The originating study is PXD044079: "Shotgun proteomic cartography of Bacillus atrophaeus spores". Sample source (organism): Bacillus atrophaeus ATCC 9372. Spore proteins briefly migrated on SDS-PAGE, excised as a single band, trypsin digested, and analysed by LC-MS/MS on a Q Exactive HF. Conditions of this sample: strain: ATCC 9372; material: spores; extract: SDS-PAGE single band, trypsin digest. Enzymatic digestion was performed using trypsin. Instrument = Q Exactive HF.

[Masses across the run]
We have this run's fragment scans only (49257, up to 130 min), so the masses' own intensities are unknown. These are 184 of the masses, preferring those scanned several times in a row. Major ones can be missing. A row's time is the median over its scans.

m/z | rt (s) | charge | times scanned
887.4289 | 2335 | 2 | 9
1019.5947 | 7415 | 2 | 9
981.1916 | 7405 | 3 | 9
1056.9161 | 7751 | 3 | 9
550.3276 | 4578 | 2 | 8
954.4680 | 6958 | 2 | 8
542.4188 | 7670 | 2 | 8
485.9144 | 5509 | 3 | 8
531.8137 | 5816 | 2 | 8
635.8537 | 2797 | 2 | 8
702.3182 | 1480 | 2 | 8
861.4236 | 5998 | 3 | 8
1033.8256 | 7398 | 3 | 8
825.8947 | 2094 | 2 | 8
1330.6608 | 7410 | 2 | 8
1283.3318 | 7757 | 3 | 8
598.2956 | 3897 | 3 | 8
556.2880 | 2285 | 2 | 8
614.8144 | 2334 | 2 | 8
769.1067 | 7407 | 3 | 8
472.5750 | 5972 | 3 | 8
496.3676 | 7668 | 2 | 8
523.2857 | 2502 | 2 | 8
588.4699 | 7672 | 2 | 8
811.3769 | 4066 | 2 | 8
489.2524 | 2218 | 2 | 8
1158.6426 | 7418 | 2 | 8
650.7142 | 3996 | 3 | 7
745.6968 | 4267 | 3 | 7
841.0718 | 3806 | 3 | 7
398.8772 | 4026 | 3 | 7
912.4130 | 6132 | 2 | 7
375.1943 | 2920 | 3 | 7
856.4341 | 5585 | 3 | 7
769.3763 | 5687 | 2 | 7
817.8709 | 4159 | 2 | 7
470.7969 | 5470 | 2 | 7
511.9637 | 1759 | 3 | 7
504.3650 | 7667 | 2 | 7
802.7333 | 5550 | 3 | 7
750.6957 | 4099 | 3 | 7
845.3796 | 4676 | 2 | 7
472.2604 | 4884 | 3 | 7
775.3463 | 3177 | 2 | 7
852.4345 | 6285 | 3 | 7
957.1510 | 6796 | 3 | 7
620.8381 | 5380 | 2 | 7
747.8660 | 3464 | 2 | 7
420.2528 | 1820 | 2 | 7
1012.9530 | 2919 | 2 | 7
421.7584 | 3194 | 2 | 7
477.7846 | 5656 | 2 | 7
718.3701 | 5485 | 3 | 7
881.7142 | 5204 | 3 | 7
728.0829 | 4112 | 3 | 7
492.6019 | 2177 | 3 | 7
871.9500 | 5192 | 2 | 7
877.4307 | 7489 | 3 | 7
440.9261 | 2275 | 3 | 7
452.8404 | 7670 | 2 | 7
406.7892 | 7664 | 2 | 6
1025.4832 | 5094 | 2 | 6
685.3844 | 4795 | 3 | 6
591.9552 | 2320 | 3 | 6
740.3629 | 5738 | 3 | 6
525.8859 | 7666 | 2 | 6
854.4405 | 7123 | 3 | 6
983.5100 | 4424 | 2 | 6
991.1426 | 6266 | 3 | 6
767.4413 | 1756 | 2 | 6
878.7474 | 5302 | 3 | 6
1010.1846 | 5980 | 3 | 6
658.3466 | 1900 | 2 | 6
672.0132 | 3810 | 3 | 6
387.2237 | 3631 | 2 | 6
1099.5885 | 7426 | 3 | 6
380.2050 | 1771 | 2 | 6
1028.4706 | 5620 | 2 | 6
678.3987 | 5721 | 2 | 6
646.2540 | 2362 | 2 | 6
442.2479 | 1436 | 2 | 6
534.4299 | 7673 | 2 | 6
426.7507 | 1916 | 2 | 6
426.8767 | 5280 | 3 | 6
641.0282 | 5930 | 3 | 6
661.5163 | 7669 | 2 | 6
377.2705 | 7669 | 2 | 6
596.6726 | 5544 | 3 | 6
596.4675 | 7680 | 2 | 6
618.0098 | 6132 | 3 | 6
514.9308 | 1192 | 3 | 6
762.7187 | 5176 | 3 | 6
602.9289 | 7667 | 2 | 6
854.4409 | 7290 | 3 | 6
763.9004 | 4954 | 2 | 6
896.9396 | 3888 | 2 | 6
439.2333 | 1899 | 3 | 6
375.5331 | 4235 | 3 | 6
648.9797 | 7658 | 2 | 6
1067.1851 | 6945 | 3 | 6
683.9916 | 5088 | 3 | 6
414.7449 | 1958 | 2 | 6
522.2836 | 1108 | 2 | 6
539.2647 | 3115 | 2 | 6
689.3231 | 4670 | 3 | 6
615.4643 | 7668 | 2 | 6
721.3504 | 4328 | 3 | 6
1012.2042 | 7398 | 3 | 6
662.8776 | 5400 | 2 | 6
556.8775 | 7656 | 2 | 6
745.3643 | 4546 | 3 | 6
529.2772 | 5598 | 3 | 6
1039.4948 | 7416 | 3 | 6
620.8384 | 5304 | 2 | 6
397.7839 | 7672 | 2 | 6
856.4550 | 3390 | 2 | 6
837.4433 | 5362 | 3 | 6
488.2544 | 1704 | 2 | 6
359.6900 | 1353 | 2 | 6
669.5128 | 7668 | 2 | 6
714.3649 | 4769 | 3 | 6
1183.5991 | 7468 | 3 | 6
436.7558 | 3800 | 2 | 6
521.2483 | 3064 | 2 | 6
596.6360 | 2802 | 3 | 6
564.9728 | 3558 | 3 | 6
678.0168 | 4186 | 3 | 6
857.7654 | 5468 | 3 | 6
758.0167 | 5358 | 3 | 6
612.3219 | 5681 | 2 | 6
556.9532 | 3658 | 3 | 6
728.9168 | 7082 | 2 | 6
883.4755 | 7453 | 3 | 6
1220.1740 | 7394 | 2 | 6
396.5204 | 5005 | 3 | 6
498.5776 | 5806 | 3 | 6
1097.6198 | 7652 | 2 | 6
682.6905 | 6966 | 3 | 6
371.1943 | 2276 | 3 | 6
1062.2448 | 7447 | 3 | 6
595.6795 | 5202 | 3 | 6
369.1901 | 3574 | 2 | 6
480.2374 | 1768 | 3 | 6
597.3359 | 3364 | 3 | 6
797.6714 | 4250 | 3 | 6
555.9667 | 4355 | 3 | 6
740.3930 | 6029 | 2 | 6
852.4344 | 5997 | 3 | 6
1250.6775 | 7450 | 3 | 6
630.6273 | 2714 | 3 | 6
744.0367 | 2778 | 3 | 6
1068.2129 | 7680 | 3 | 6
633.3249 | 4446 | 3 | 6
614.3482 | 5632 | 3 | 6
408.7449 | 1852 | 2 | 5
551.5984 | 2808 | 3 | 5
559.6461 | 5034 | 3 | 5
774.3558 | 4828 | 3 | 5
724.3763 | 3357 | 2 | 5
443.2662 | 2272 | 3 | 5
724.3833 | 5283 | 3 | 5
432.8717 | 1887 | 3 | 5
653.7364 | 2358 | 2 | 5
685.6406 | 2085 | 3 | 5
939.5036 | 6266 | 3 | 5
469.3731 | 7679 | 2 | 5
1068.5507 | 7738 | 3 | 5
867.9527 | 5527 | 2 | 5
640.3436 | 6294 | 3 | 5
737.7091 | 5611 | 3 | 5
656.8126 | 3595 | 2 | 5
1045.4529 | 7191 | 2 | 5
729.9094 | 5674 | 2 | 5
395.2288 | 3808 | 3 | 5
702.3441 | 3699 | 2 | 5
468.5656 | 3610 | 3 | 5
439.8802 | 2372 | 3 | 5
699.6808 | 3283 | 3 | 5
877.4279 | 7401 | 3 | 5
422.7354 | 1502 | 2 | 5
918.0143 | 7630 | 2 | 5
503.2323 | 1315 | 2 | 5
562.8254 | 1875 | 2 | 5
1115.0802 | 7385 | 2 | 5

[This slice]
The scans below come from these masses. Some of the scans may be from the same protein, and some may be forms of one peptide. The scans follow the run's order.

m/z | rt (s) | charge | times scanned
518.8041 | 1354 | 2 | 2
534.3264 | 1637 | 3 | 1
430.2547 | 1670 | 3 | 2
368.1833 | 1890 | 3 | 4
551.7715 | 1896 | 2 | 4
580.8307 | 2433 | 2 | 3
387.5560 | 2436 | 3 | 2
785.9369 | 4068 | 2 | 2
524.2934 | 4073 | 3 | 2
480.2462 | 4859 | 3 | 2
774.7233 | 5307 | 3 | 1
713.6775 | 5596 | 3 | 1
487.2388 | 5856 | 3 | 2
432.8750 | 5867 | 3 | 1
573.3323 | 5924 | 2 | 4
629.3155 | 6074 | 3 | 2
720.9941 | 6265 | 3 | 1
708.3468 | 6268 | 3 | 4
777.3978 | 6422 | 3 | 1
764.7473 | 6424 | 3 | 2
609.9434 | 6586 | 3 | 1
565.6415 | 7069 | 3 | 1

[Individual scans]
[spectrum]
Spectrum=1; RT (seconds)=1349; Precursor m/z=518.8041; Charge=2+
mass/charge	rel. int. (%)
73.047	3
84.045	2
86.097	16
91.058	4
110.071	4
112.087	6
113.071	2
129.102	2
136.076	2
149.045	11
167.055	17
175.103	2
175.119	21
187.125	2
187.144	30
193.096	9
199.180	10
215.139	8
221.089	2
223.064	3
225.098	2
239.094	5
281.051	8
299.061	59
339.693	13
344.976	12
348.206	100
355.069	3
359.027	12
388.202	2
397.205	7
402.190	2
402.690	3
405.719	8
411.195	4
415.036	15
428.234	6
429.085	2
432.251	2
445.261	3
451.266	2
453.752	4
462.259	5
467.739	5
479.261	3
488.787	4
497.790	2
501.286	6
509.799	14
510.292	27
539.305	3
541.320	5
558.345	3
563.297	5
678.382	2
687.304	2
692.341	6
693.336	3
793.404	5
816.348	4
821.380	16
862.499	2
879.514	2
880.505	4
Plausible peptides:
#1 LLDHINRR (prob. 99%)
Marked peaks: 86.097 (imm(L/I)), 110.071 (imm(H)), 112.087 (imm(R-NH3)), 175.119 (y1), 199.180 (a2), 339.693 (y5-NH3^2+), 348.206 (y5^2+), 397.205 (y6-NH3^2+), 405.719 (y6^2+), 428.234 (y3-NH3), 445.261 (y3), 451.266 (a4), 453.752 (y7-NH3^2+), 462.259 (y7^2+), 479.261 (b4), 509.799 (parent-H2O^2+), 510.292 (parent-NH3^2+), 541.320 (y4-NH3), 558.345 (y4), 678.382 (y5-NH3), 793.404 (y6-NH3)

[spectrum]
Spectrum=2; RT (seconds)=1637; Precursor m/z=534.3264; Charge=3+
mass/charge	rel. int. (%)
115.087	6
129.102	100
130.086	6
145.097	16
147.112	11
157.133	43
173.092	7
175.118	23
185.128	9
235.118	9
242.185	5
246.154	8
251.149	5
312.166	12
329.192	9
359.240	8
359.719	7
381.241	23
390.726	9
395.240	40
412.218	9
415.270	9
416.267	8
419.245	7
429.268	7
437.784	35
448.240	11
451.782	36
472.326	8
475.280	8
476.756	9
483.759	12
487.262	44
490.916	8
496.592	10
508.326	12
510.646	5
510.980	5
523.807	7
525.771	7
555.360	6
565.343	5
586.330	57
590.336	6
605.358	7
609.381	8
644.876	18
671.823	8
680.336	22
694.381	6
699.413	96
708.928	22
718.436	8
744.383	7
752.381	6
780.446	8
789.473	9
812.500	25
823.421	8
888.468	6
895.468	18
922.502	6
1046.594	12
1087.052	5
Plausible peptides:
#1 ALKKNPHIIVGTPGR (prob. 99%)
Marked peaks: 157.133 (a2), 175.118 (y1), 185.128 (b2), 235.118 (PH internal), 242.185 (LK internal), 251.149 (HI internal), 312.166 (y3-NH3), 329.192 (y3), 395.240 (b7^2+), 451.782 (b8^2+), 475.280 (y9^2+), 487.262 (y5), 508.326 (b9^2+), 510.646 (y14^3+), 510.980 (y14^3+ isotope), 523.807 (y10^2+), 555.360 (b5), 586.330 (y6), 644.876 (y12^2+), 699.413 (y7), 708.928 (y13^2+), 789.473 (b7), 812.500 (y8)

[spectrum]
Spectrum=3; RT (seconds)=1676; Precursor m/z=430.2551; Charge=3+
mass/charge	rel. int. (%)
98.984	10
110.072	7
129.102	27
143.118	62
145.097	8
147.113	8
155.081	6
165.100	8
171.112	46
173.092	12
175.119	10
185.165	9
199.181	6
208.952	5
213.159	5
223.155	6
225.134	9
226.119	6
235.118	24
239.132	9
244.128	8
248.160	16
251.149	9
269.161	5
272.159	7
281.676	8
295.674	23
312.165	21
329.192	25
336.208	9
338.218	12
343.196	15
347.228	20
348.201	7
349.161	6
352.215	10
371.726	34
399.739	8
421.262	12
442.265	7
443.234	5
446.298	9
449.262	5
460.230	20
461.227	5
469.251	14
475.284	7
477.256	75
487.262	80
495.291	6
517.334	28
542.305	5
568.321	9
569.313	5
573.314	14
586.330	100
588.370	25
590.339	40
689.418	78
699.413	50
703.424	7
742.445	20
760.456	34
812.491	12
Compared with scan 2, the neutral mass is about 312.21 Da lighter. Shared peaks include that scan's y1, y3, y5, y6, y7, y8 and y9^2+. Moved by the same mass, divided by the ion's charge: scan 2's b7 to 477.256 (b4 here), b7^2+ to 239.132 (b4^2+ here), b8^2+ to 295.674 (b5^2+ here), b9^2+ to 352.215 (b6^2+ here).
Plausible peptides:
#1 KNPHIIVGTPGR (prob. 99%)
Marked peaks: 110.072 (imm(H)), 155.081 (PG internal), 165.100 (y3^2+), 175.119 (y1), 185.165 (IV-CO internal), 213.159 (IV internal), 223.155 (HI-CO internal), 225.134 (b2-H2O), 226.119 (b2-NH3), 235.118 (PH internal), 239.132 (b4^2+), 251.149 (HI internal), 295.674 (b5^2+), 312.165 (y3-NH3), 329.192 (y3), 348.201 (PHI internal), 349.161 (NPH internal), 352.215 (b6^2+), 449.262 (a4), 460.230 (b4-NH3), 469.251 (y5-H2O), 475.284 (y9^2+), 477.256 (b4), 487.262 (y5), 568.321 (y6-H2O), 573.314 (b5-NH3), 586.330 (y6), 590.339 (b5), 699.413 (y7), 703.424 (b6), 812.491 (y8)

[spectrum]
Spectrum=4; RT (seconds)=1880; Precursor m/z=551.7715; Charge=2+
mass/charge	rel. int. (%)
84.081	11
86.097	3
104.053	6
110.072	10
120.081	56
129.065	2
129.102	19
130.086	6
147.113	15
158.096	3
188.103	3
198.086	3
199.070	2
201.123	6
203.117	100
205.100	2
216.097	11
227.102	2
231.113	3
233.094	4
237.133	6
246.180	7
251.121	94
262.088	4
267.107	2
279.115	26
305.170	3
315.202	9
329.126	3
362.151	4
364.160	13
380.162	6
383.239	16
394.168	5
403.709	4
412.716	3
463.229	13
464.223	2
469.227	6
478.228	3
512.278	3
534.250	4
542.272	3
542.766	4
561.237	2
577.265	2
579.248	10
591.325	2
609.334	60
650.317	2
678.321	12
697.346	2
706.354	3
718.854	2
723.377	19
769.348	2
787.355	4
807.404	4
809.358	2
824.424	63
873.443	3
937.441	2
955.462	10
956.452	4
Plausible peptides:
#1 FMTNPEHVK (prob. 99%)
Marked peaks: 84.081 (imm(K-NH3)), 104.053 (imm(M)), 110.072 (imm(H)), 120.081 (imm(F)), 129.102 (y1-H2O), 130.086 (y1-NH3), 147.113 (y1), 188.103 (TN-CO internal), 198.086 (TN-H2O internal), 205.100 (MT-CO internal), 216.097 (TN internal), 227.102 (PE internal), 233.094 (MT internal), 237.133 (HV internal), 246.180 (y2), 251.121 (a2), 267.107 (EH internal), 279.115 (b2), 305.170 (y5^2+), 362.151 (b3-H2O), 364.160 (PEH internal), 380.162 (b3), 383.239 (y3), 403.709 (y7-H2O^2+), 412.716 (y7^2+), 463.229 (PEHV internal), 469.227 (y8-H2O^2+), 512.278 (y4), 542.766 (parent-H2O^2+), 591.325 (y5-H2O), 609.334 (y5), 706.354 (y6-NH3), 723.377 (y6), 807.404 (y7-NH3), 824.424 (y7), 955.462 (y8)

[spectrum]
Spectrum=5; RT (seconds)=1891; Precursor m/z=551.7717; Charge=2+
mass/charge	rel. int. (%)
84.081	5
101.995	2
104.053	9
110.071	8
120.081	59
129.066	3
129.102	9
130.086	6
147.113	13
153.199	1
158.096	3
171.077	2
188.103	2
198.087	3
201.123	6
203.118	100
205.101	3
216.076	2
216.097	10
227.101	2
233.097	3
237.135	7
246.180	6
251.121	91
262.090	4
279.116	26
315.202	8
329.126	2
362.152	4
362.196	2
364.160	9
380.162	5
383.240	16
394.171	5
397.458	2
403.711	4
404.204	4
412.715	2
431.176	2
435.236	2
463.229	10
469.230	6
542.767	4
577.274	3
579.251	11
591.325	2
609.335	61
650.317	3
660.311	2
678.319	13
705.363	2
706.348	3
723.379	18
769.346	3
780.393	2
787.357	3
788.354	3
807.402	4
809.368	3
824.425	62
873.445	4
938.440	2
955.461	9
The same precursor as scan 4 and at about the same time. The peaks in common include scan 4's y1, y2, y3, y5, y6, y7, y7^2+ and y8.
Plausible peptides:
#1 FMTNPEHVK (prob. 99%)
Marked peaks: 84.081 (imm(K-NH3)), 104.053 (imm(M)), 110.071 (imm(H)), 120.081 (imm(F)), 129.102 (y1-H2O), 130.086 (y1-NH3), 147.113 (y1), 188.103 (TN-CO internal), 198.087 (TN-H2O internal), 205.101 (MT-CO internal), 216.097 (TN internal), 227.101 (PE internal), 233.097 (MT internal), 237.135 (HV internal), 246.180 (y2), 251.121 (a2), 279.116 (b2), 362.152 (b3-H2O), 362.196 (y6^2+), 364.160 (PEH internal), 380.162 (b3), 383.240 (y3), 403.711 (y7-H2O^2+), 404.204 (y7-NH3^2+), 412.715 (y7^2+), 463.229 (PEHV internal), 469.230 (y8-H2O^2+), 542.767 (parent-H2O^2+), 591.325 (y5-H2O), 609.335 (y5), 705.363 (y6-H2O), 706.348 (y6-NH3), 723.379 (y6), 807.402 (y7-NH3), 824.425 (y7), 938.440 (y8-NH3), 955.461 (y8)

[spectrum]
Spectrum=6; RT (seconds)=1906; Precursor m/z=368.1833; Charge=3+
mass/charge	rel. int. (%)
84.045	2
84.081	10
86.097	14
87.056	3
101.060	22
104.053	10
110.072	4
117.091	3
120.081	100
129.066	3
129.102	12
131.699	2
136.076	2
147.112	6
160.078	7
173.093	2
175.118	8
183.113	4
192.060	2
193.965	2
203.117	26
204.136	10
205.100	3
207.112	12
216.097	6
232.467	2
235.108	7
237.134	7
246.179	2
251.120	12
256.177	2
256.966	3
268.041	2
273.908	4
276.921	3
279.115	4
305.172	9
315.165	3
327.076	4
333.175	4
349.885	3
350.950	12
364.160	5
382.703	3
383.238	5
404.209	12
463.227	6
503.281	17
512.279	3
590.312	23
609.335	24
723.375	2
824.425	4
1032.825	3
Same neutral mass as scan 4, at another charge and at about the same time. The peaks in common include scan 4's y1, y2, y3, y4, y5, y5^2+, y6 and y7.
Plausible peptides:
#1 FMTNPEHVK (prob. 99%)
Marked peaks: 84.045 (imm(E-H2O)), 84.081 (imm(K-NH3)), 87.056 (imm(N)), 104.053 (imm(M)), 110.072 (imm(H)), 120.081 (imm(F)), 129.102 (y1-H2O), 147.112 (y1), 216.097 (TN internal), 237.134 (HV internal), 246.179 (y2), 251.120 (a2), 279.115 (b2), 305.172 (y5^2+), 364.160 (PEH internal), 383.238 (y3), 463.227 (PEHV internal), 512.279 (y4), 609.335 (y5), 723.375 (y6), 824.425 (y7)

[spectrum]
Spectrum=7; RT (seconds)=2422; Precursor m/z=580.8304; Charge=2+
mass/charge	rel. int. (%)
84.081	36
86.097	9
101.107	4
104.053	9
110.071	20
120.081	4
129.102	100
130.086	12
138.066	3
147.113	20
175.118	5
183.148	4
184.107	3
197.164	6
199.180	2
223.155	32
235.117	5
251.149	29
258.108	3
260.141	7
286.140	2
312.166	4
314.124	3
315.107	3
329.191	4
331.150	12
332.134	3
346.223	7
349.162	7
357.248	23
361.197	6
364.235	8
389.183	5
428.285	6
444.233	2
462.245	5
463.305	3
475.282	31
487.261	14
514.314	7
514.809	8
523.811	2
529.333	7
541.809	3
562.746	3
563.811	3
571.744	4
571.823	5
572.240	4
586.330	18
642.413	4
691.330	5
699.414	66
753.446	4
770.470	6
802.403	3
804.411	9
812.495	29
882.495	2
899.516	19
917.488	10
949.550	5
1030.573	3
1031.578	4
Against scan 3, the neutral mass is about 128.10 Da lighter. Shared peaks include that scan's y1, y3, y5, y6, y7, y8 and y9^2+. Shifted by that mass: that scan's b4 to 349.162 (b3 here), b5 to 462.245 (b4 here).
Plausible peptides:
#1 NPHIIVGTPGR (prob. 99%)
Marked peaks: 86.097 (imm(L/I)), 110.071 (imm(H)), 175.118 (y1), 184.107 (a2), 312.166 (y3-NH3), 329.191 (y3), 331.150 (b3-H2O), 332.134 (b3-NH3), 349.162 (b3), 364.235 (HII internal), 444.233 (b4-H2O), 462.245 (b4), 463.305 (HIIV internal), 475.282 (y9^2+), 487.261 (y5), 514.809 (y10-H2O^2+), 523.811 (y10^2+), 571.823 (parent-H2O^2+), 586.330 (y6), 699.414 (y7), 812.495 (y8), 949.550 (y9)

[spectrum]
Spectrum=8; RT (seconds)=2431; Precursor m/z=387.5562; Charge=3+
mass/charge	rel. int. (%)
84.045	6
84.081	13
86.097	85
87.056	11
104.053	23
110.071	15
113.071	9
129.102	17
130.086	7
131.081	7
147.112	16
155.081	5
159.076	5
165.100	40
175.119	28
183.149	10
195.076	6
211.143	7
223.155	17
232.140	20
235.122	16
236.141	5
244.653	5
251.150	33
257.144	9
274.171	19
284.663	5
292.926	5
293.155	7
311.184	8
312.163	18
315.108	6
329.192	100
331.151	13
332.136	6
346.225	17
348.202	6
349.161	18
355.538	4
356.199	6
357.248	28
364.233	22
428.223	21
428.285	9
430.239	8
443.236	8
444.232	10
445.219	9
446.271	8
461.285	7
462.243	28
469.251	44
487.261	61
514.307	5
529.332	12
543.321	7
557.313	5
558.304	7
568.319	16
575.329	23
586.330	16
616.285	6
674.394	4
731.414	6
Same neutral mass as scan 7, at another charge and at about the same time. Shared peaks include that scan's b3, b4, y1, y3, y5 and y6.
Plausible peptides:
#1 NPHIIVGTPGR (prob. 99%)
Marked peaks: 86.097 (imm(L/I)), 87.056 (a1), 110.071 (imm(H)), 131.081 (GT-CO internal), 155.081 (PG internal), 159.076 (GT internal), 165.100 (y3^2+), 175.119 (y1), 195.076 (b2-NH3), 223.155 (HI-CO internal), 232.140 (y2), 251.150 (HI internal), 284.663 (y6-H2O^2+), 311.184 (y3-H2O), 312.163 (y3-NH3), 329.192 (y3), 331.151 (b3-H2O), 332.136 (b3-NH3), 348.202 (PHI internal), 349.161 (b3), 364.233 (HII internal), 430.239 (y4), 444.232 (b4-H2O), 445.219 (b4-NH3), 461.285 (PHII internal), 462.243 (b4), 469.251 (y5-H2O), 487.261 (y5), 557.313 (b5-H2O), 558.304 (b5-NH3), 568.319 (y6-H2O), 575.329 (b5), 586.330 (y6), 674.394 (b6), 731.414 (b7)

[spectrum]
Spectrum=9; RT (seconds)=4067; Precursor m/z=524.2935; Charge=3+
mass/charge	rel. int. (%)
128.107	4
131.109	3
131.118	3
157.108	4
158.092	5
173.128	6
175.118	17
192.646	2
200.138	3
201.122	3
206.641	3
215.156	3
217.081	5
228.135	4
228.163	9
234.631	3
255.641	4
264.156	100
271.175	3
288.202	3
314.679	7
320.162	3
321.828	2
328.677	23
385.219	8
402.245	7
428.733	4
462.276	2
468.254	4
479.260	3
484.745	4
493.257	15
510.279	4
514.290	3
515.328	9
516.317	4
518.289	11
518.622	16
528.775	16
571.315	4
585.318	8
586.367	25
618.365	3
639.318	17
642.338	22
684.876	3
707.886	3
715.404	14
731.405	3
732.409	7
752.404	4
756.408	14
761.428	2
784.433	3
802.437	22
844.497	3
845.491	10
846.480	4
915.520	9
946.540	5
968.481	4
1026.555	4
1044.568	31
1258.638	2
Plausible peptides:
#1 RRVDELSEALNLR (prob. 99%)
Marked peaks: 157.108 (b2^2+), 158.092 (y1-NH3), 173.128 (LS-CO internal), 175.118 (y1), 200.138 (LN-CO internal), 201.122 (LS internal), 206.641 (b3^2+), 217.081 (SE internal), 228.135 (LN internal), 255.641 (b4-NH3^2+), 264.156 (b4^2+), 271.175 (y2-NH3), 288.202 (y2), 320.162 (b5-NH3^2+), 328.677 (b5^2+), 385.219 (b6^2+), 402.245 (y3), 428.733 (b7^2+), 484.745 (b8-NH3^2+), 493.257 (b8^2+), 510.279 (b4-NH3), 515.328 (y4), 518.289 (parent-H2O^3+), 518.622 (parent-NH3^3+), 528.775 (b9^2+), 585.318 (b10^2+), 586.367 (y5), 639.318 (b5-NH3), 642.338 (b11^2+), 707.886 (y12^2+), 715.404 (y6), 752.404 (b6-NH3), 784.433 (y7-H2O), 802.437 (y7), 915.520 (y8), 968.481 (b8-NH3), 1026.555 (y9-H2O), 1044.568 (y9)

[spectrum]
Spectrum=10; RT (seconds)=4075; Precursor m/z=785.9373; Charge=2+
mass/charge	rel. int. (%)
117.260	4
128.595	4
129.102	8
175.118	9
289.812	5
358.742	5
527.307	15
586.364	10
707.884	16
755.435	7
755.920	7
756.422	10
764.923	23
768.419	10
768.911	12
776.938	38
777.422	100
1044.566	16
Same neutral mass as scan 9, in a different charge state and at about the same time. The peaks in common include scan 9's y1, y5, y9 and y12^2+.
Plausible peptides:
#1 RRVDELSEALNLR (prob. 90%)
Marked peaks: 175.118 (y1), 527.307 (b4), 586.364 (y5), 707.884 (y12^2+), 777.422 (parent-NH3^2+), 1044.566 (y9)

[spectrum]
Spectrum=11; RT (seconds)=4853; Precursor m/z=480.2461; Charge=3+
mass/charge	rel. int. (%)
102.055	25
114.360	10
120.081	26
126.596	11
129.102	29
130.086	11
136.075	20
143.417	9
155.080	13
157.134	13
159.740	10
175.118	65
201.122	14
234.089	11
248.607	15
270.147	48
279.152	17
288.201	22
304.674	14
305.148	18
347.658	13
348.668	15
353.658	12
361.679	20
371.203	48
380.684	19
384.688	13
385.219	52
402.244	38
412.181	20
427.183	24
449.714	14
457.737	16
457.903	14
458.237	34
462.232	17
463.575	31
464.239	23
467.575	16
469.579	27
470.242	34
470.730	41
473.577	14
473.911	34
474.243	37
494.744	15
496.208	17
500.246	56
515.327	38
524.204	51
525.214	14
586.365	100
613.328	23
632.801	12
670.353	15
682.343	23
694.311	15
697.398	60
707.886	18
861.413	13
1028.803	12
Relative to scan 9, the neutral mass is about 132.14 Da lighter. The peaks in common include that scan's y1, y2, y3, y4 and y5. Shifted by that mass, divided by the ion's charge: that scan's b8^2+ to 427.183 (b7^2+ here).
Plausible peptides:
#1 RVDELSEALNLR, carrying an aluminium ion in place of three protons (+23.958 Da) at an undetermined site (prob. 90%)
Marked peaks: 102.055 (imm(E)), 175.118 (y1), 201.122 (LS internal), 288.201 (y2), 371.203 (b3), 385.219 (y3-NH3), 402.244 (y3), 427.183 (b7^2+), 470.242 (y8^2+), 474.243 (parent-H2O^3+), 500.246 (b4), 515.327 (y4), 586.365 (y5), 613.328 (b5), 632.801 (b11^2+), 682.343 (b6-H2O)

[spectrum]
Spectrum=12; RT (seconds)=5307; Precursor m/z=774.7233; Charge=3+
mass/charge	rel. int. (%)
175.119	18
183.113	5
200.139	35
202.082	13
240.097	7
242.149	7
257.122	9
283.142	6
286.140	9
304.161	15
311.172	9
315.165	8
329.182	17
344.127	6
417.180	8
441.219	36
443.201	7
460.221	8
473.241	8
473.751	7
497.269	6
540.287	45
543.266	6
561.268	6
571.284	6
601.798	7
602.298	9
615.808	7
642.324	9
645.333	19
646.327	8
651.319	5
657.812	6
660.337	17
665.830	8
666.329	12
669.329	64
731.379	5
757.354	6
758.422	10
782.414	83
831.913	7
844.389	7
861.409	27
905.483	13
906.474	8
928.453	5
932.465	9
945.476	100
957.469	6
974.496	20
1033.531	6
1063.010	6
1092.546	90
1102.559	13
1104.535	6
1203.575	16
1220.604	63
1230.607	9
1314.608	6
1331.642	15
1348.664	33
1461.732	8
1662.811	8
Plausible peptides:
#1 AKEMTVSNIQQFYLEVHER (prob. 99%)
Marked peaks: 175.119 (y1), 183.113 (b2-NH3), 200.139 (b2), 202.082 (SN internal), 242.149 (IQ internal), 257.122 (QQ internal), 304.161 (y2), 311.172 (b3-H2O), 315.165 (SNI internal), 329.182 (b3), 441.219 (y3), 460.221 (b4), 473.241 (y7^2+), 540.287 (y4), 561.268 (b5), 601.798 (y9-H2O^2+), 602.298 (y9-NH3^2+), 615.808 (b11^2+), 642.324 (b6-H2O), 651.319 (y5-H2O), 660.337 (b6), 665.830 (y10-H2O^2+), 666.329 (y10-H2O^2+ isotope), 669.329 (y5), 731.379 (y11^2+), 782.414 (y6), 831.913 (y13^2+), 844.389 (b8-NH3), 861.409 (b8), 928.453 (y7-NH3), 932.465 (b16-H2O^2+), 945.476 (y7), 957.469 (b9-NH3), 974.496 (b9), 1092.546 (y8), 1102.559 (b10), 1203.575 (y9-NH3), 1220.604 (y9), 1230.607 (b11), 1331.642 (y10-NH3), 1348.664 (y10), 1461.732 (y11), 1662.811 (y13)

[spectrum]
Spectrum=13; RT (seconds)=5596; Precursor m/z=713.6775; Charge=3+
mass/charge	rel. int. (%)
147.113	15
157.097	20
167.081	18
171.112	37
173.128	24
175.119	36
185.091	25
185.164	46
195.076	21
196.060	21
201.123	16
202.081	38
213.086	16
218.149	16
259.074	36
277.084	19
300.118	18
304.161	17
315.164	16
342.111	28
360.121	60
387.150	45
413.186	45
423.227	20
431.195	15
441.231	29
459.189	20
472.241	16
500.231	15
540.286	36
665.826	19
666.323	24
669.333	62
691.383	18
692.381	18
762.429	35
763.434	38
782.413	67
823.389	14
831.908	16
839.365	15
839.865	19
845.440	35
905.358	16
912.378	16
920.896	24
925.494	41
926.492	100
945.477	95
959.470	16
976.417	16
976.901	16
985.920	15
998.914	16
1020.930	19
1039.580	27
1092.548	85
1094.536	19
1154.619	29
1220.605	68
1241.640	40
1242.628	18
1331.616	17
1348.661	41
Compared with scan 12, this peptide measures about 183.14 Da lighter. Shared peaks include scan 12's y4, y5, y6, y7, y8, y9, y10 and y13^2+. Moved by the same mass: scan 12's b4 to 277.084 (b2 here).
Plausible peptides:
#1 EM[Oxidation]TVSNIQQFYLEVHER (prob. 99%)
Marked peaks: 175.119 (y1), 213.086 (b2-CH4SO), 259.074 (b2-H2O), 277.084 (b2), 304.161 (y2), 315.164 (SNI internal), 360.121 (b3-H2O), 459.189 (b4-H2O), 540.286 (y4), 665.826 (y10-H2O^2+), 666.323 (y10-NH3^2+), 669.333 (y5), 782.413 (y6), 831.908 (y13^2+), 945.477 (y7), 1092.548 (y8), 1220.605 (y9), 1348.661 (y10)
Probable co-eluting peptide: SPSDIYAQQFLR (2+), giving 185.091 (b2), 387.150 (b4), 500.231 (b5), 691.383 (y5), 762.429 (y6)

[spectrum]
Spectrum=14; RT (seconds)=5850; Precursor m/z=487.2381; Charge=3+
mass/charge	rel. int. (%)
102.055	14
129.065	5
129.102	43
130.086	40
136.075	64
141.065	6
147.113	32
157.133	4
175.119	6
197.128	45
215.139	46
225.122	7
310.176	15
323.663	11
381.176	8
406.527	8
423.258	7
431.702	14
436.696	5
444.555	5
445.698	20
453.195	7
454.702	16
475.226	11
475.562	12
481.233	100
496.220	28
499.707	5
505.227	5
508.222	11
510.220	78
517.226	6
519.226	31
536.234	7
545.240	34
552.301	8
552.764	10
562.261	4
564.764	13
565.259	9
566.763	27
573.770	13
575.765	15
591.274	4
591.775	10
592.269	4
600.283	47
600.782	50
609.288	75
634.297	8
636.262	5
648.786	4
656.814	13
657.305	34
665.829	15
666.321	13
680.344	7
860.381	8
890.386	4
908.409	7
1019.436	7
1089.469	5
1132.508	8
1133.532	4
Plausible peptides:
#1 ELAIQVSEELYK + a calcium ion in place of two protons (+37.947 Da) (site open) (prob. 90%)
Marked peaks: 102.055 (a1), 129.102 (y1-H2O), 130.086 (y1-NH3), 136.075 (imm(Y)), 147.113 (y1), 215.139 (a2), 225.122 (b2-H2O), 310.176 (y2), 406.527 (y10^3+), 423.258 (y3), 453.195 (y7^2+), 481.233 (parent-H2O^3+), 508.222 (y8-H2O^2+), 517.226 (y8^2+), 552.301 (y4), 564.764 (y9-H2O^2+), 565.259 (y9-NH3^2+), 573.770 (y9^2+), 600.283 (y10-H2O^2+), 600.782 (y10-H2O^2+ isotope), 609.288 (y10^2+), 665.829 (y11^2+), 890.386 (b8-H2O), 908.409 (b8), 1019.436 (b9-H2O), 1132.508 (b10-H2O)

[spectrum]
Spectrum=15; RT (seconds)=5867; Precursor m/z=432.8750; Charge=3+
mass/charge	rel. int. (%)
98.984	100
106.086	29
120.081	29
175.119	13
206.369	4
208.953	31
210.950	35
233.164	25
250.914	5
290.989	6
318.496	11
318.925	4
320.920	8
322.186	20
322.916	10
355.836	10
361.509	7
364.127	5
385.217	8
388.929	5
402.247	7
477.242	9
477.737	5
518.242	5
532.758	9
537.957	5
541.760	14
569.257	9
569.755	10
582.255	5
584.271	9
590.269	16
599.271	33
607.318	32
Plausible peptides:
#1 VDELSEALNLR with a calcium ion in place of two protons (+37.947 Da); the site is not settled (prob. 90%)
Marked peaks: 175.119 (y1), 318.496 (y8^3+), 361.509 (y9^3+), 385.217 (y3-NH3), 402.247 (y3), 477.242 (y8^2+), 532.758 (y9-H2O^2+), 541.760 (y9^2+), 590.269 (y10-H2O^2+), 599.271 (y10^2+)

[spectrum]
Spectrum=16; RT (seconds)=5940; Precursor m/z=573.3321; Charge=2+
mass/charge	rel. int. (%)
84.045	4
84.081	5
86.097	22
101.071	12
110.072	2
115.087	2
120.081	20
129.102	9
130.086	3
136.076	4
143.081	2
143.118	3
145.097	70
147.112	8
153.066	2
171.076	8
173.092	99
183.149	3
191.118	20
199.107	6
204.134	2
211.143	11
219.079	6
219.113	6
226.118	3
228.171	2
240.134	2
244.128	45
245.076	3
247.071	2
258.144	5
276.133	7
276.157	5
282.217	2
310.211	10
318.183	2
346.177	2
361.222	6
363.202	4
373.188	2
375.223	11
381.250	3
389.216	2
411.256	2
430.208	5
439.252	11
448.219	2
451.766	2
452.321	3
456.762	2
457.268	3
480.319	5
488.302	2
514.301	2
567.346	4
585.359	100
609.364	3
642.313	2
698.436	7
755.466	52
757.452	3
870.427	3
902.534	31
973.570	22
Plausible peptides:
#1 TAAFGIPLVEK (prob. 99%)
Marked peaks: 84.045 (imm(E-H2O)), 84.081 (imm(K-NH3)), 86.097 (imm(L/I)), 115.087 (AA-CO internal), 120.081 (imm(F)), 129.102 (y1-H2O), 130.086 (y1-NH3), 143.081 (AA internal), 145.097 (a2), 147.112 (y1), 173.092 (b2), 183.149 (IP-CO internal), 191.118 (AF-CO internal), 211.143 (IP internal), 219.113 (AF internal), 226.118 (b3-H2O), 244.128 (b3), 258.144 (y2-H2O), 276.133 (AFG internal), 276.157 (y2), 310.211 (PLV internal), 373.188 (b4-H2O), 375.223 (y3), 381.250 (GIPL internal), 389.216 (AFGI internal), 430.208 (b5-H2O), 439.252 (PLVE internal), 448.219 (b5), 451.766 (y8^2+), 488.302 (y4), 567.346 (y5-H2O), 585.359 (y5), 698.436 (y6), 755.466 (y7), 902.534 (y8), 973.570 (y9)

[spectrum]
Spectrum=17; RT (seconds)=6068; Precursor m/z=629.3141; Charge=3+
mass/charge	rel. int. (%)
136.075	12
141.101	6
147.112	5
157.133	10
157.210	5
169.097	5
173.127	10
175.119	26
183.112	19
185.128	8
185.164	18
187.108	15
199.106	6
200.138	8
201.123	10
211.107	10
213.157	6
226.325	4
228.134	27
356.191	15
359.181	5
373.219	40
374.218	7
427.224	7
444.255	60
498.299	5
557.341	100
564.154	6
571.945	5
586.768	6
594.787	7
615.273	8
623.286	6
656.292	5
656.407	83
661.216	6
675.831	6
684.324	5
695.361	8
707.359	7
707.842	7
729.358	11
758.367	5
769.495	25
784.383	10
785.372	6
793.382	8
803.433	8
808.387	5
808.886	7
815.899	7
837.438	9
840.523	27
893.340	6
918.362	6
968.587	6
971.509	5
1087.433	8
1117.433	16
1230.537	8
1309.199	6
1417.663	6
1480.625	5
Plausible peptides:
#1 INPESPNIQAIVIAPTR + an iron(III) ion in place of three protons (+52.911 Da) (site open) (prob. 90%)
Marked peaks: 141.101 (AP-CO internal), 157.133 (AI-CO internal), 169.097 (AP internal), 175.119 (y1), 185.128 (AI internal), 185.164 (IV-CO internal), 199.106 (PT internal), 200.138 (a2), 211.107 (b2-NH3), 213.157 (IV internal), 228.134 (b2), 356.191 (y3-NH3), 373.219 (y3), 427.224 (y4-NH3), 444.255 (y4), 557.341 (y5), 656.407 (y6), 769.495 (y7), 840.523 (y8), 918.362 (b8), 968.587 (y9), 1117.433 (b10), 1230.537 (b11)

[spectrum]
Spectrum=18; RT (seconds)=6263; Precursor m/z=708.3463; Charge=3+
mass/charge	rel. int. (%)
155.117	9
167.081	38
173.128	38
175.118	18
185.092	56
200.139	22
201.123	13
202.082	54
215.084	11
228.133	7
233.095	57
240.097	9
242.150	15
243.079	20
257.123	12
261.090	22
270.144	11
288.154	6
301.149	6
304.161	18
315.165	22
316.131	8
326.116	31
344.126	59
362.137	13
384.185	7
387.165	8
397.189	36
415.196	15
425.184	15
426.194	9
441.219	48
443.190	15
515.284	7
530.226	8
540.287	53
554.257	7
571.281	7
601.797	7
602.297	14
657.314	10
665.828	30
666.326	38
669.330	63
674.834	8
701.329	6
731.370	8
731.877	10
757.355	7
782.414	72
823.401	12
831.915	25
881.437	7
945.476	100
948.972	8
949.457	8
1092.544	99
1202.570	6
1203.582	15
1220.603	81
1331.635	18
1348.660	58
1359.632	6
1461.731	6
Relative to scan 13, the neutral mass is about 15.99 Da lighter. Shared peaks include scan 13's y4, y5, y6, y7, y8, y9, y10 and y13^2+. Moved by the same mass: scan 13's b2 to 261.090.
Plausible peptides:
#1 EMTVSNIQQFYLEVHER (prob. 99%)
Marked peaks: 173.128 (TV-CO internal), 175.118 (y1), 200.139 (NI-CO internal), 201.123 (TV internal), 202.082 (SN internal), 228.133 (NI internal), 233.095 (a2), 242.150 (IQ internal), 243.079 (b2-H2O), 257.123 (QQ internal), 261.090 (b2), 270.144 (TVS-H2O internal), 288.154 (TVS internal), 301.149 (VSN internal), 304.161 (y2), 315.165 (SNI internal), 344.126 (b3-H2O), 362.137 (b3), 441.219 (y3), 443.190 (b4-H2O), 530.226 (b5-H2O), 540.287 (y4), 601.797 (y9-H2O^2+), 602.297 (y9-NH3^2+), 665.828 (y10-H2O^2+), 666.326 (y10-NH3^2+), 669.330 (y5), 674.834 (y10^2+), 731.370 (y11^2+), 731.877 (y11^2+ isotope), 757.355 (b7-H2O), 782.414 (y6), 823.401 (y13-NH3^2+), 831.915 (y13^2+), 945.476 (y7), 1092.544 (y8), 1203.582 (y9-NH3), 1220.603 (y9), 1331.635 (y10-NH3), 1348.660 (y10)

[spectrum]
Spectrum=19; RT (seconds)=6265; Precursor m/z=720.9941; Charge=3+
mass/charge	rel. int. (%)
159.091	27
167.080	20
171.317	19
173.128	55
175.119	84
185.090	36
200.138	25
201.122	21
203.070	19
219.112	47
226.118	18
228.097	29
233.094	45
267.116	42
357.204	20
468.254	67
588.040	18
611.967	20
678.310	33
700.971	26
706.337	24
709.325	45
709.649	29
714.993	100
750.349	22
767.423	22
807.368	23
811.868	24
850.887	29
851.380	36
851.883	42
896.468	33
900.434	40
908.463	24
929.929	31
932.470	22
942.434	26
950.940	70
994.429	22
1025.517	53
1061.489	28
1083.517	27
Plausible peptides:
#1 EMTVSNIQQFYLEVHER with a calcium ion in place of two protons (+37.947 Da); the site is not settled (prob. 40%)
Marked peaks: 175.119 (y1), 233.094 (a2), 714.993 (parent-H2O^3+), 750.349 (y11^2+), 807.368 (y12^2+), 850.887 (y13^2+), 900.434 (y14^2+), 942.434 (y15-NH3^2+), 950.940 (y15^2+)

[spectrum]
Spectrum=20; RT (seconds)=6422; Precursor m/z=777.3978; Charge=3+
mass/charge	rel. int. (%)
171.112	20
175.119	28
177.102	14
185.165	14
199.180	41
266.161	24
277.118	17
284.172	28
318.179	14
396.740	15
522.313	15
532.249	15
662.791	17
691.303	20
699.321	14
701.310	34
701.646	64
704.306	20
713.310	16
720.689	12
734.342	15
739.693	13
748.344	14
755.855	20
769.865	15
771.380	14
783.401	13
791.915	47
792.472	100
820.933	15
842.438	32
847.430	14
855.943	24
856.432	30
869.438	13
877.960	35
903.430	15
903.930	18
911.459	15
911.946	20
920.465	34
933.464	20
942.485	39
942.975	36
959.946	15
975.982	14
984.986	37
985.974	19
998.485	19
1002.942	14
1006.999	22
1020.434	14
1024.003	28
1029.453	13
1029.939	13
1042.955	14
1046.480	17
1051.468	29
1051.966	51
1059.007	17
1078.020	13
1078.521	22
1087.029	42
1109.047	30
Plausible peptides:
#1 LGFEEATPIQAETIPLGLQHK, carrying a potassium ion in place of a proton (+37.956 Da) at an undetermined site (prob. 40%)
Marked peaks: 171.112 (b2), 266.161 (y2-H2O), 284.172 (y2), 318.179 (b3), 396.740 (y7^2+), 720.689 (y19^3+), 748.344 (b7), 771.380 (parent-H2O^3+), 783.401 (y14-NH3^2+), 791.915 (y14^2+), 792.472 (y7), 842.438 (y15^2+), 869.438 (y16-NH3^2+), 877.960 (y16^2+), 933.464 (y17-H2O^2+), 942.485 (y17^2+), 998.485 (y18-NH3^2+), 1006.999 (y18^2+), 1109.047 (y20^2+)

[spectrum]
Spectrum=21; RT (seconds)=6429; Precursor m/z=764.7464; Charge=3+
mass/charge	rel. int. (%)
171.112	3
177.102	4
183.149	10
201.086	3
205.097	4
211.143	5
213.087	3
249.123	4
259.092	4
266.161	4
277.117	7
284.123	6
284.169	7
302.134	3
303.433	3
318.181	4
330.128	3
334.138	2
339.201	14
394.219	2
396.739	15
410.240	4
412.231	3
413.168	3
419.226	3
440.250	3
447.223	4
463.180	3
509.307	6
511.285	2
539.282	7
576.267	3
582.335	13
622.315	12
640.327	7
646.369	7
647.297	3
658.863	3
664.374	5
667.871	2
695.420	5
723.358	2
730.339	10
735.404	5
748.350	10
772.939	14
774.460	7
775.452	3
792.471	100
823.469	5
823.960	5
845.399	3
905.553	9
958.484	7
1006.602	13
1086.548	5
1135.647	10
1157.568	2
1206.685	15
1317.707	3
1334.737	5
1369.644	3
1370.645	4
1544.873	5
Plausible peptides:
#1 LGFEEATPIQAETIPLGLQHK (prob. 99%)
Marked peaks: 171.112 (b2), 177.102 (GF-CO internal), 183.149 (PI-CO internal), 201.086 (EA internal), 205.097 (GF internal), 211.143 (PI internal), 249.123 (FE-CO internal), 259.092 (EE internal), 266.161 (y2-H2O), 277.117 (FE internal), 284.123 (EAT-H2O internal), 284.169 (y2), 302.134 (EAT internal), 318.181 (b3), 330.128 (EEA internal), 334.138 (GFE internal), 339.201 (PIQ internal), 394.219 (y3-H2O), 396.739 (y7^2+), 410.240 (PIQA internal), 412.231 (y3), 419.226 (a4), 440.250 (TPIQ internal), 447.223 (b4), 463.180 (GFEE internal), 509.307 (PLGLQ internal), 539.282 (PIQAE internal), 576.267 (b5), 582.335 (y5), 640.327 (PIQAET internal), 646.369 (PLGLQH internal), 647.297 (b6), 658.863 (y12-H2O^2+), 667.871 (y12^2+), 695.420 (y6), 730.339 (b7-H2O), 748.350 (b7), 772.939 (y14^2+), 775.452 (y7-NH3), 792.471 (y7), 823.469 (y15^2+), 845.399 (b8), 905.553 (y8), 958.484 (b9), 1006.602 (y9), 1086.548 (b10), 1135.647 (y10), 1157.568 (b11), 1206.685 (y11), 1317.707 (y12-NH3), 1334.737 (y12), 1369.644 (b13-H2O), 1370.645 (b13-NH3), 1544.873 (y14)

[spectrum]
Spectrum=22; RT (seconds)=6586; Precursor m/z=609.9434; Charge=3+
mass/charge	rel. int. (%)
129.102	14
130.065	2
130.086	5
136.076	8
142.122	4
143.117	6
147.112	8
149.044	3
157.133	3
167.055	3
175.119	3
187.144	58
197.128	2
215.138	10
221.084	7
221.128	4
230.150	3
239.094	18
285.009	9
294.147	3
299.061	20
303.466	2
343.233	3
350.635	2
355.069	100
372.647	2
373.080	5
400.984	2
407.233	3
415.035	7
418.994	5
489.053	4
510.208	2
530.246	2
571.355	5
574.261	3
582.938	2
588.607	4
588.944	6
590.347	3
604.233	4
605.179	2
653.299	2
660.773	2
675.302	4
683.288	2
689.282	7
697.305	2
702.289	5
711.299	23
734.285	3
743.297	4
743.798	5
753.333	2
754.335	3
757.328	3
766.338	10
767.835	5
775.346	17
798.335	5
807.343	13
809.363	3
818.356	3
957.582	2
Plausible peptides:
#1 TITFQDFQLSSDLM[Oxidation]K and a calcium ion in place of two protons (+37.947 Da), position not fixed by the fragments (prob. 40%)
Marked peaks: 129.102 (y1-H2O), 130.086 (y1-NH3), 147.112 (y1), 187.144 (a2), 197.128 (b2-H2O), 215.138 (b2), 230.150 (y2-CH4SO), 294.147 (y2), 343.233 (y3-CH4SO), 407.233 (y3), 588.607 (parent-CH4SO^3+), 588.944 (parent-CH4SO^3+ isotope), 683.288 (y11^2+), 775.346 (y13-CH4SO^2+), 798.335 (y13-H2O^2+), 807.343 (y13^2+)

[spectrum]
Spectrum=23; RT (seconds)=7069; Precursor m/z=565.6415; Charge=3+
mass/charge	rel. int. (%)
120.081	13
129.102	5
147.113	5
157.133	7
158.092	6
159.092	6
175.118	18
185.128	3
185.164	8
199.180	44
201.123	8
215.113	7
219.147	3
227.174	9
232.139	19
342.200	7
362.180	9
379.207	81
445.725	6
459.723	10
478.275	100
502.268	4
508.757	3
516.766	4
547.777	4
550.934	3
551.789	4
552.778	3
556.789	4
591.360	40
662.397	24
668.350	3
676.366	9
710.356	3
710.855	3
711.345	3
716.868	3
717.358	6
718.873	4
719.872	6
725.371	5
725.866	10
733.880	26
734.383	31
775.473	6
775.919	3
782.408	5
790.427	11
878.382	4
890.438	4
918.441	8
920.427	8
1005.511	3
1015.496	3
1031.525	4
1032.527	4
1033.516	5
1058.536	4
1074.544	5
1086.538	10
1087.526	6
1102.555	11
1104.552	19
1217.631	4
Plausible peptides:
#1 LLDIQSPELAIVFGR plus an aluminium ion in place of three protons (+23.958 Da), site not determined (prob. 90%)
Marked peaks: 120.081 (imm(F)), 157.133 (LA-CO internal), 158.092 (y1-NH3), 175.118 (y1), 185.128 (LA internal), 199.180 (a2), 215.113 (y2-NH3), 227.174 (b2), 232.139 (y2), 342.200 (b3), 362.180 (y3-NH3), 379.207 (y3), 478.275 (y4), 547.777 (y10-H2O^2+), 556.789 (y10^2+), 591.360 (y5), 662.397 (y6), 668.350 (y12-H2O^2+), 725.866 (y13-H2O^2+), 775.473 (y7), 782.408 (y14-H2O^2+), 920.427 (b8), 1005.511 (a9), 1015.496 (b9-H2O), 1033.516 (b9), 1086.538 (b10-H2O), 1087.526 (b10-NH3), 1104.552 (b10), 1217.631 (b11)

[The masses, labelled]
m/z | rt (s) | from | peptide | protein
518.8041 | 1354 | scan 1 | LLDHINRR | cshA
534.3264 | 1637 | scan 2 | ALKKNPHIIVGTPGR | cshA
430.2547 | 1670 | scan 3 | KNPHIIVGTPGR | cshA
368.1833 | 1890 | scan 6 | FMTNPEHVK | cshA
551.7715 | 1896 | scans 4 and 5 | FMTNPEHVK | cshA
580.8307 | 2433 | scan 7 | NPHIIVGTPGR | cshA
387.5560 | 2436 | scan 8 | NPHIIVGTPGR | cshA
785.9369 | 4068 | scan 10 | RRVDELSEALNLR | cshA
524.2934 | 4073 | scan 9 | RRVDELSEALNLR | cshA
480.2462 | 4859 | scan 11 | RVDELSEALNLR with an aluminium ion in place of three protons (+23.958 Da) (unlocalised) | cshA
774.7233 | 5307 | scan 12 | AKEMTVSNIQQFYLEVHER | cshA
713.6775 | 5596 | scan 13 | EM[Oxidation]TVSNIQQFYLEVHER | cshA
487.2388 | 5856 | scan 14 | ELAIQVSEELYK with a calcium ion in place of two protons (+37.947 Da); the site is not settled | cshA
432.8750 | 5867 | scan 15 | VDELSEALNLR + a calcium ion in place of two protons (+37.947 Da) (site open) | cshA
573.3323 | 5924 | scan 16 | TAAFGIPLVEK | cshA
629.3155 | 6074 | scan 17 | INPESPNIQAIVIAPTR, carrying an iron(III) ion in place of three protons (+52.911 Da) at an undetermined site | cshA
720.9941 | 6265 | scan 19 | EMTVSNIQQFYLEVHER + a calcium ion in place of two protons (+37.947 Da) (site open) (only a guess) | cshA, if the peptide is right
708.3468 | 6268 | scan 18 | EMTVSNIQQFYLEVHER | cshA
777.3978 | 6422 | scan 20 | LGFEEATPIQAETIPLGLQHK with a potassium ion in place of a proton (+37.956 Da) (unlocalised) (only a guess) | cshA, if the peptide is right
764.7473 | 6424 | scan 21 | LGFEEATPIQAETIPLGLQHK | cshA
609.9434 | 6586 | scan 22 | TITFQDFQLSSDLM[Oxidation]K and a calcium ion in place of two protons (+37.947 Da), position not fixed by the fragments (only a guess) | cshA, if the peptide is right
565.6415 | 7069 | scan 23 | LLDIQSPELAIVFGR with an aluminium ion in place of three protons (+23.958 Da); the site is not settled | cshA

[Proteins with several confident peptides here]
- Scans 1, 2, 3, 4, 5, 6, 7, 8, 9, 10, 11, 12, 13, 14, 15, 16, 17, 18, 21 and 23: 15 peptides of DEAD-box ATP-dependent RNA helicase CshA (cshA, A0ABM5M4I0). These scans cover residues 21-41, 54-93, 117-139, 197-205, 208-226, 235-249 and 252-264 of its 497 residues. Scans 19, 20 and 22 may belong here too.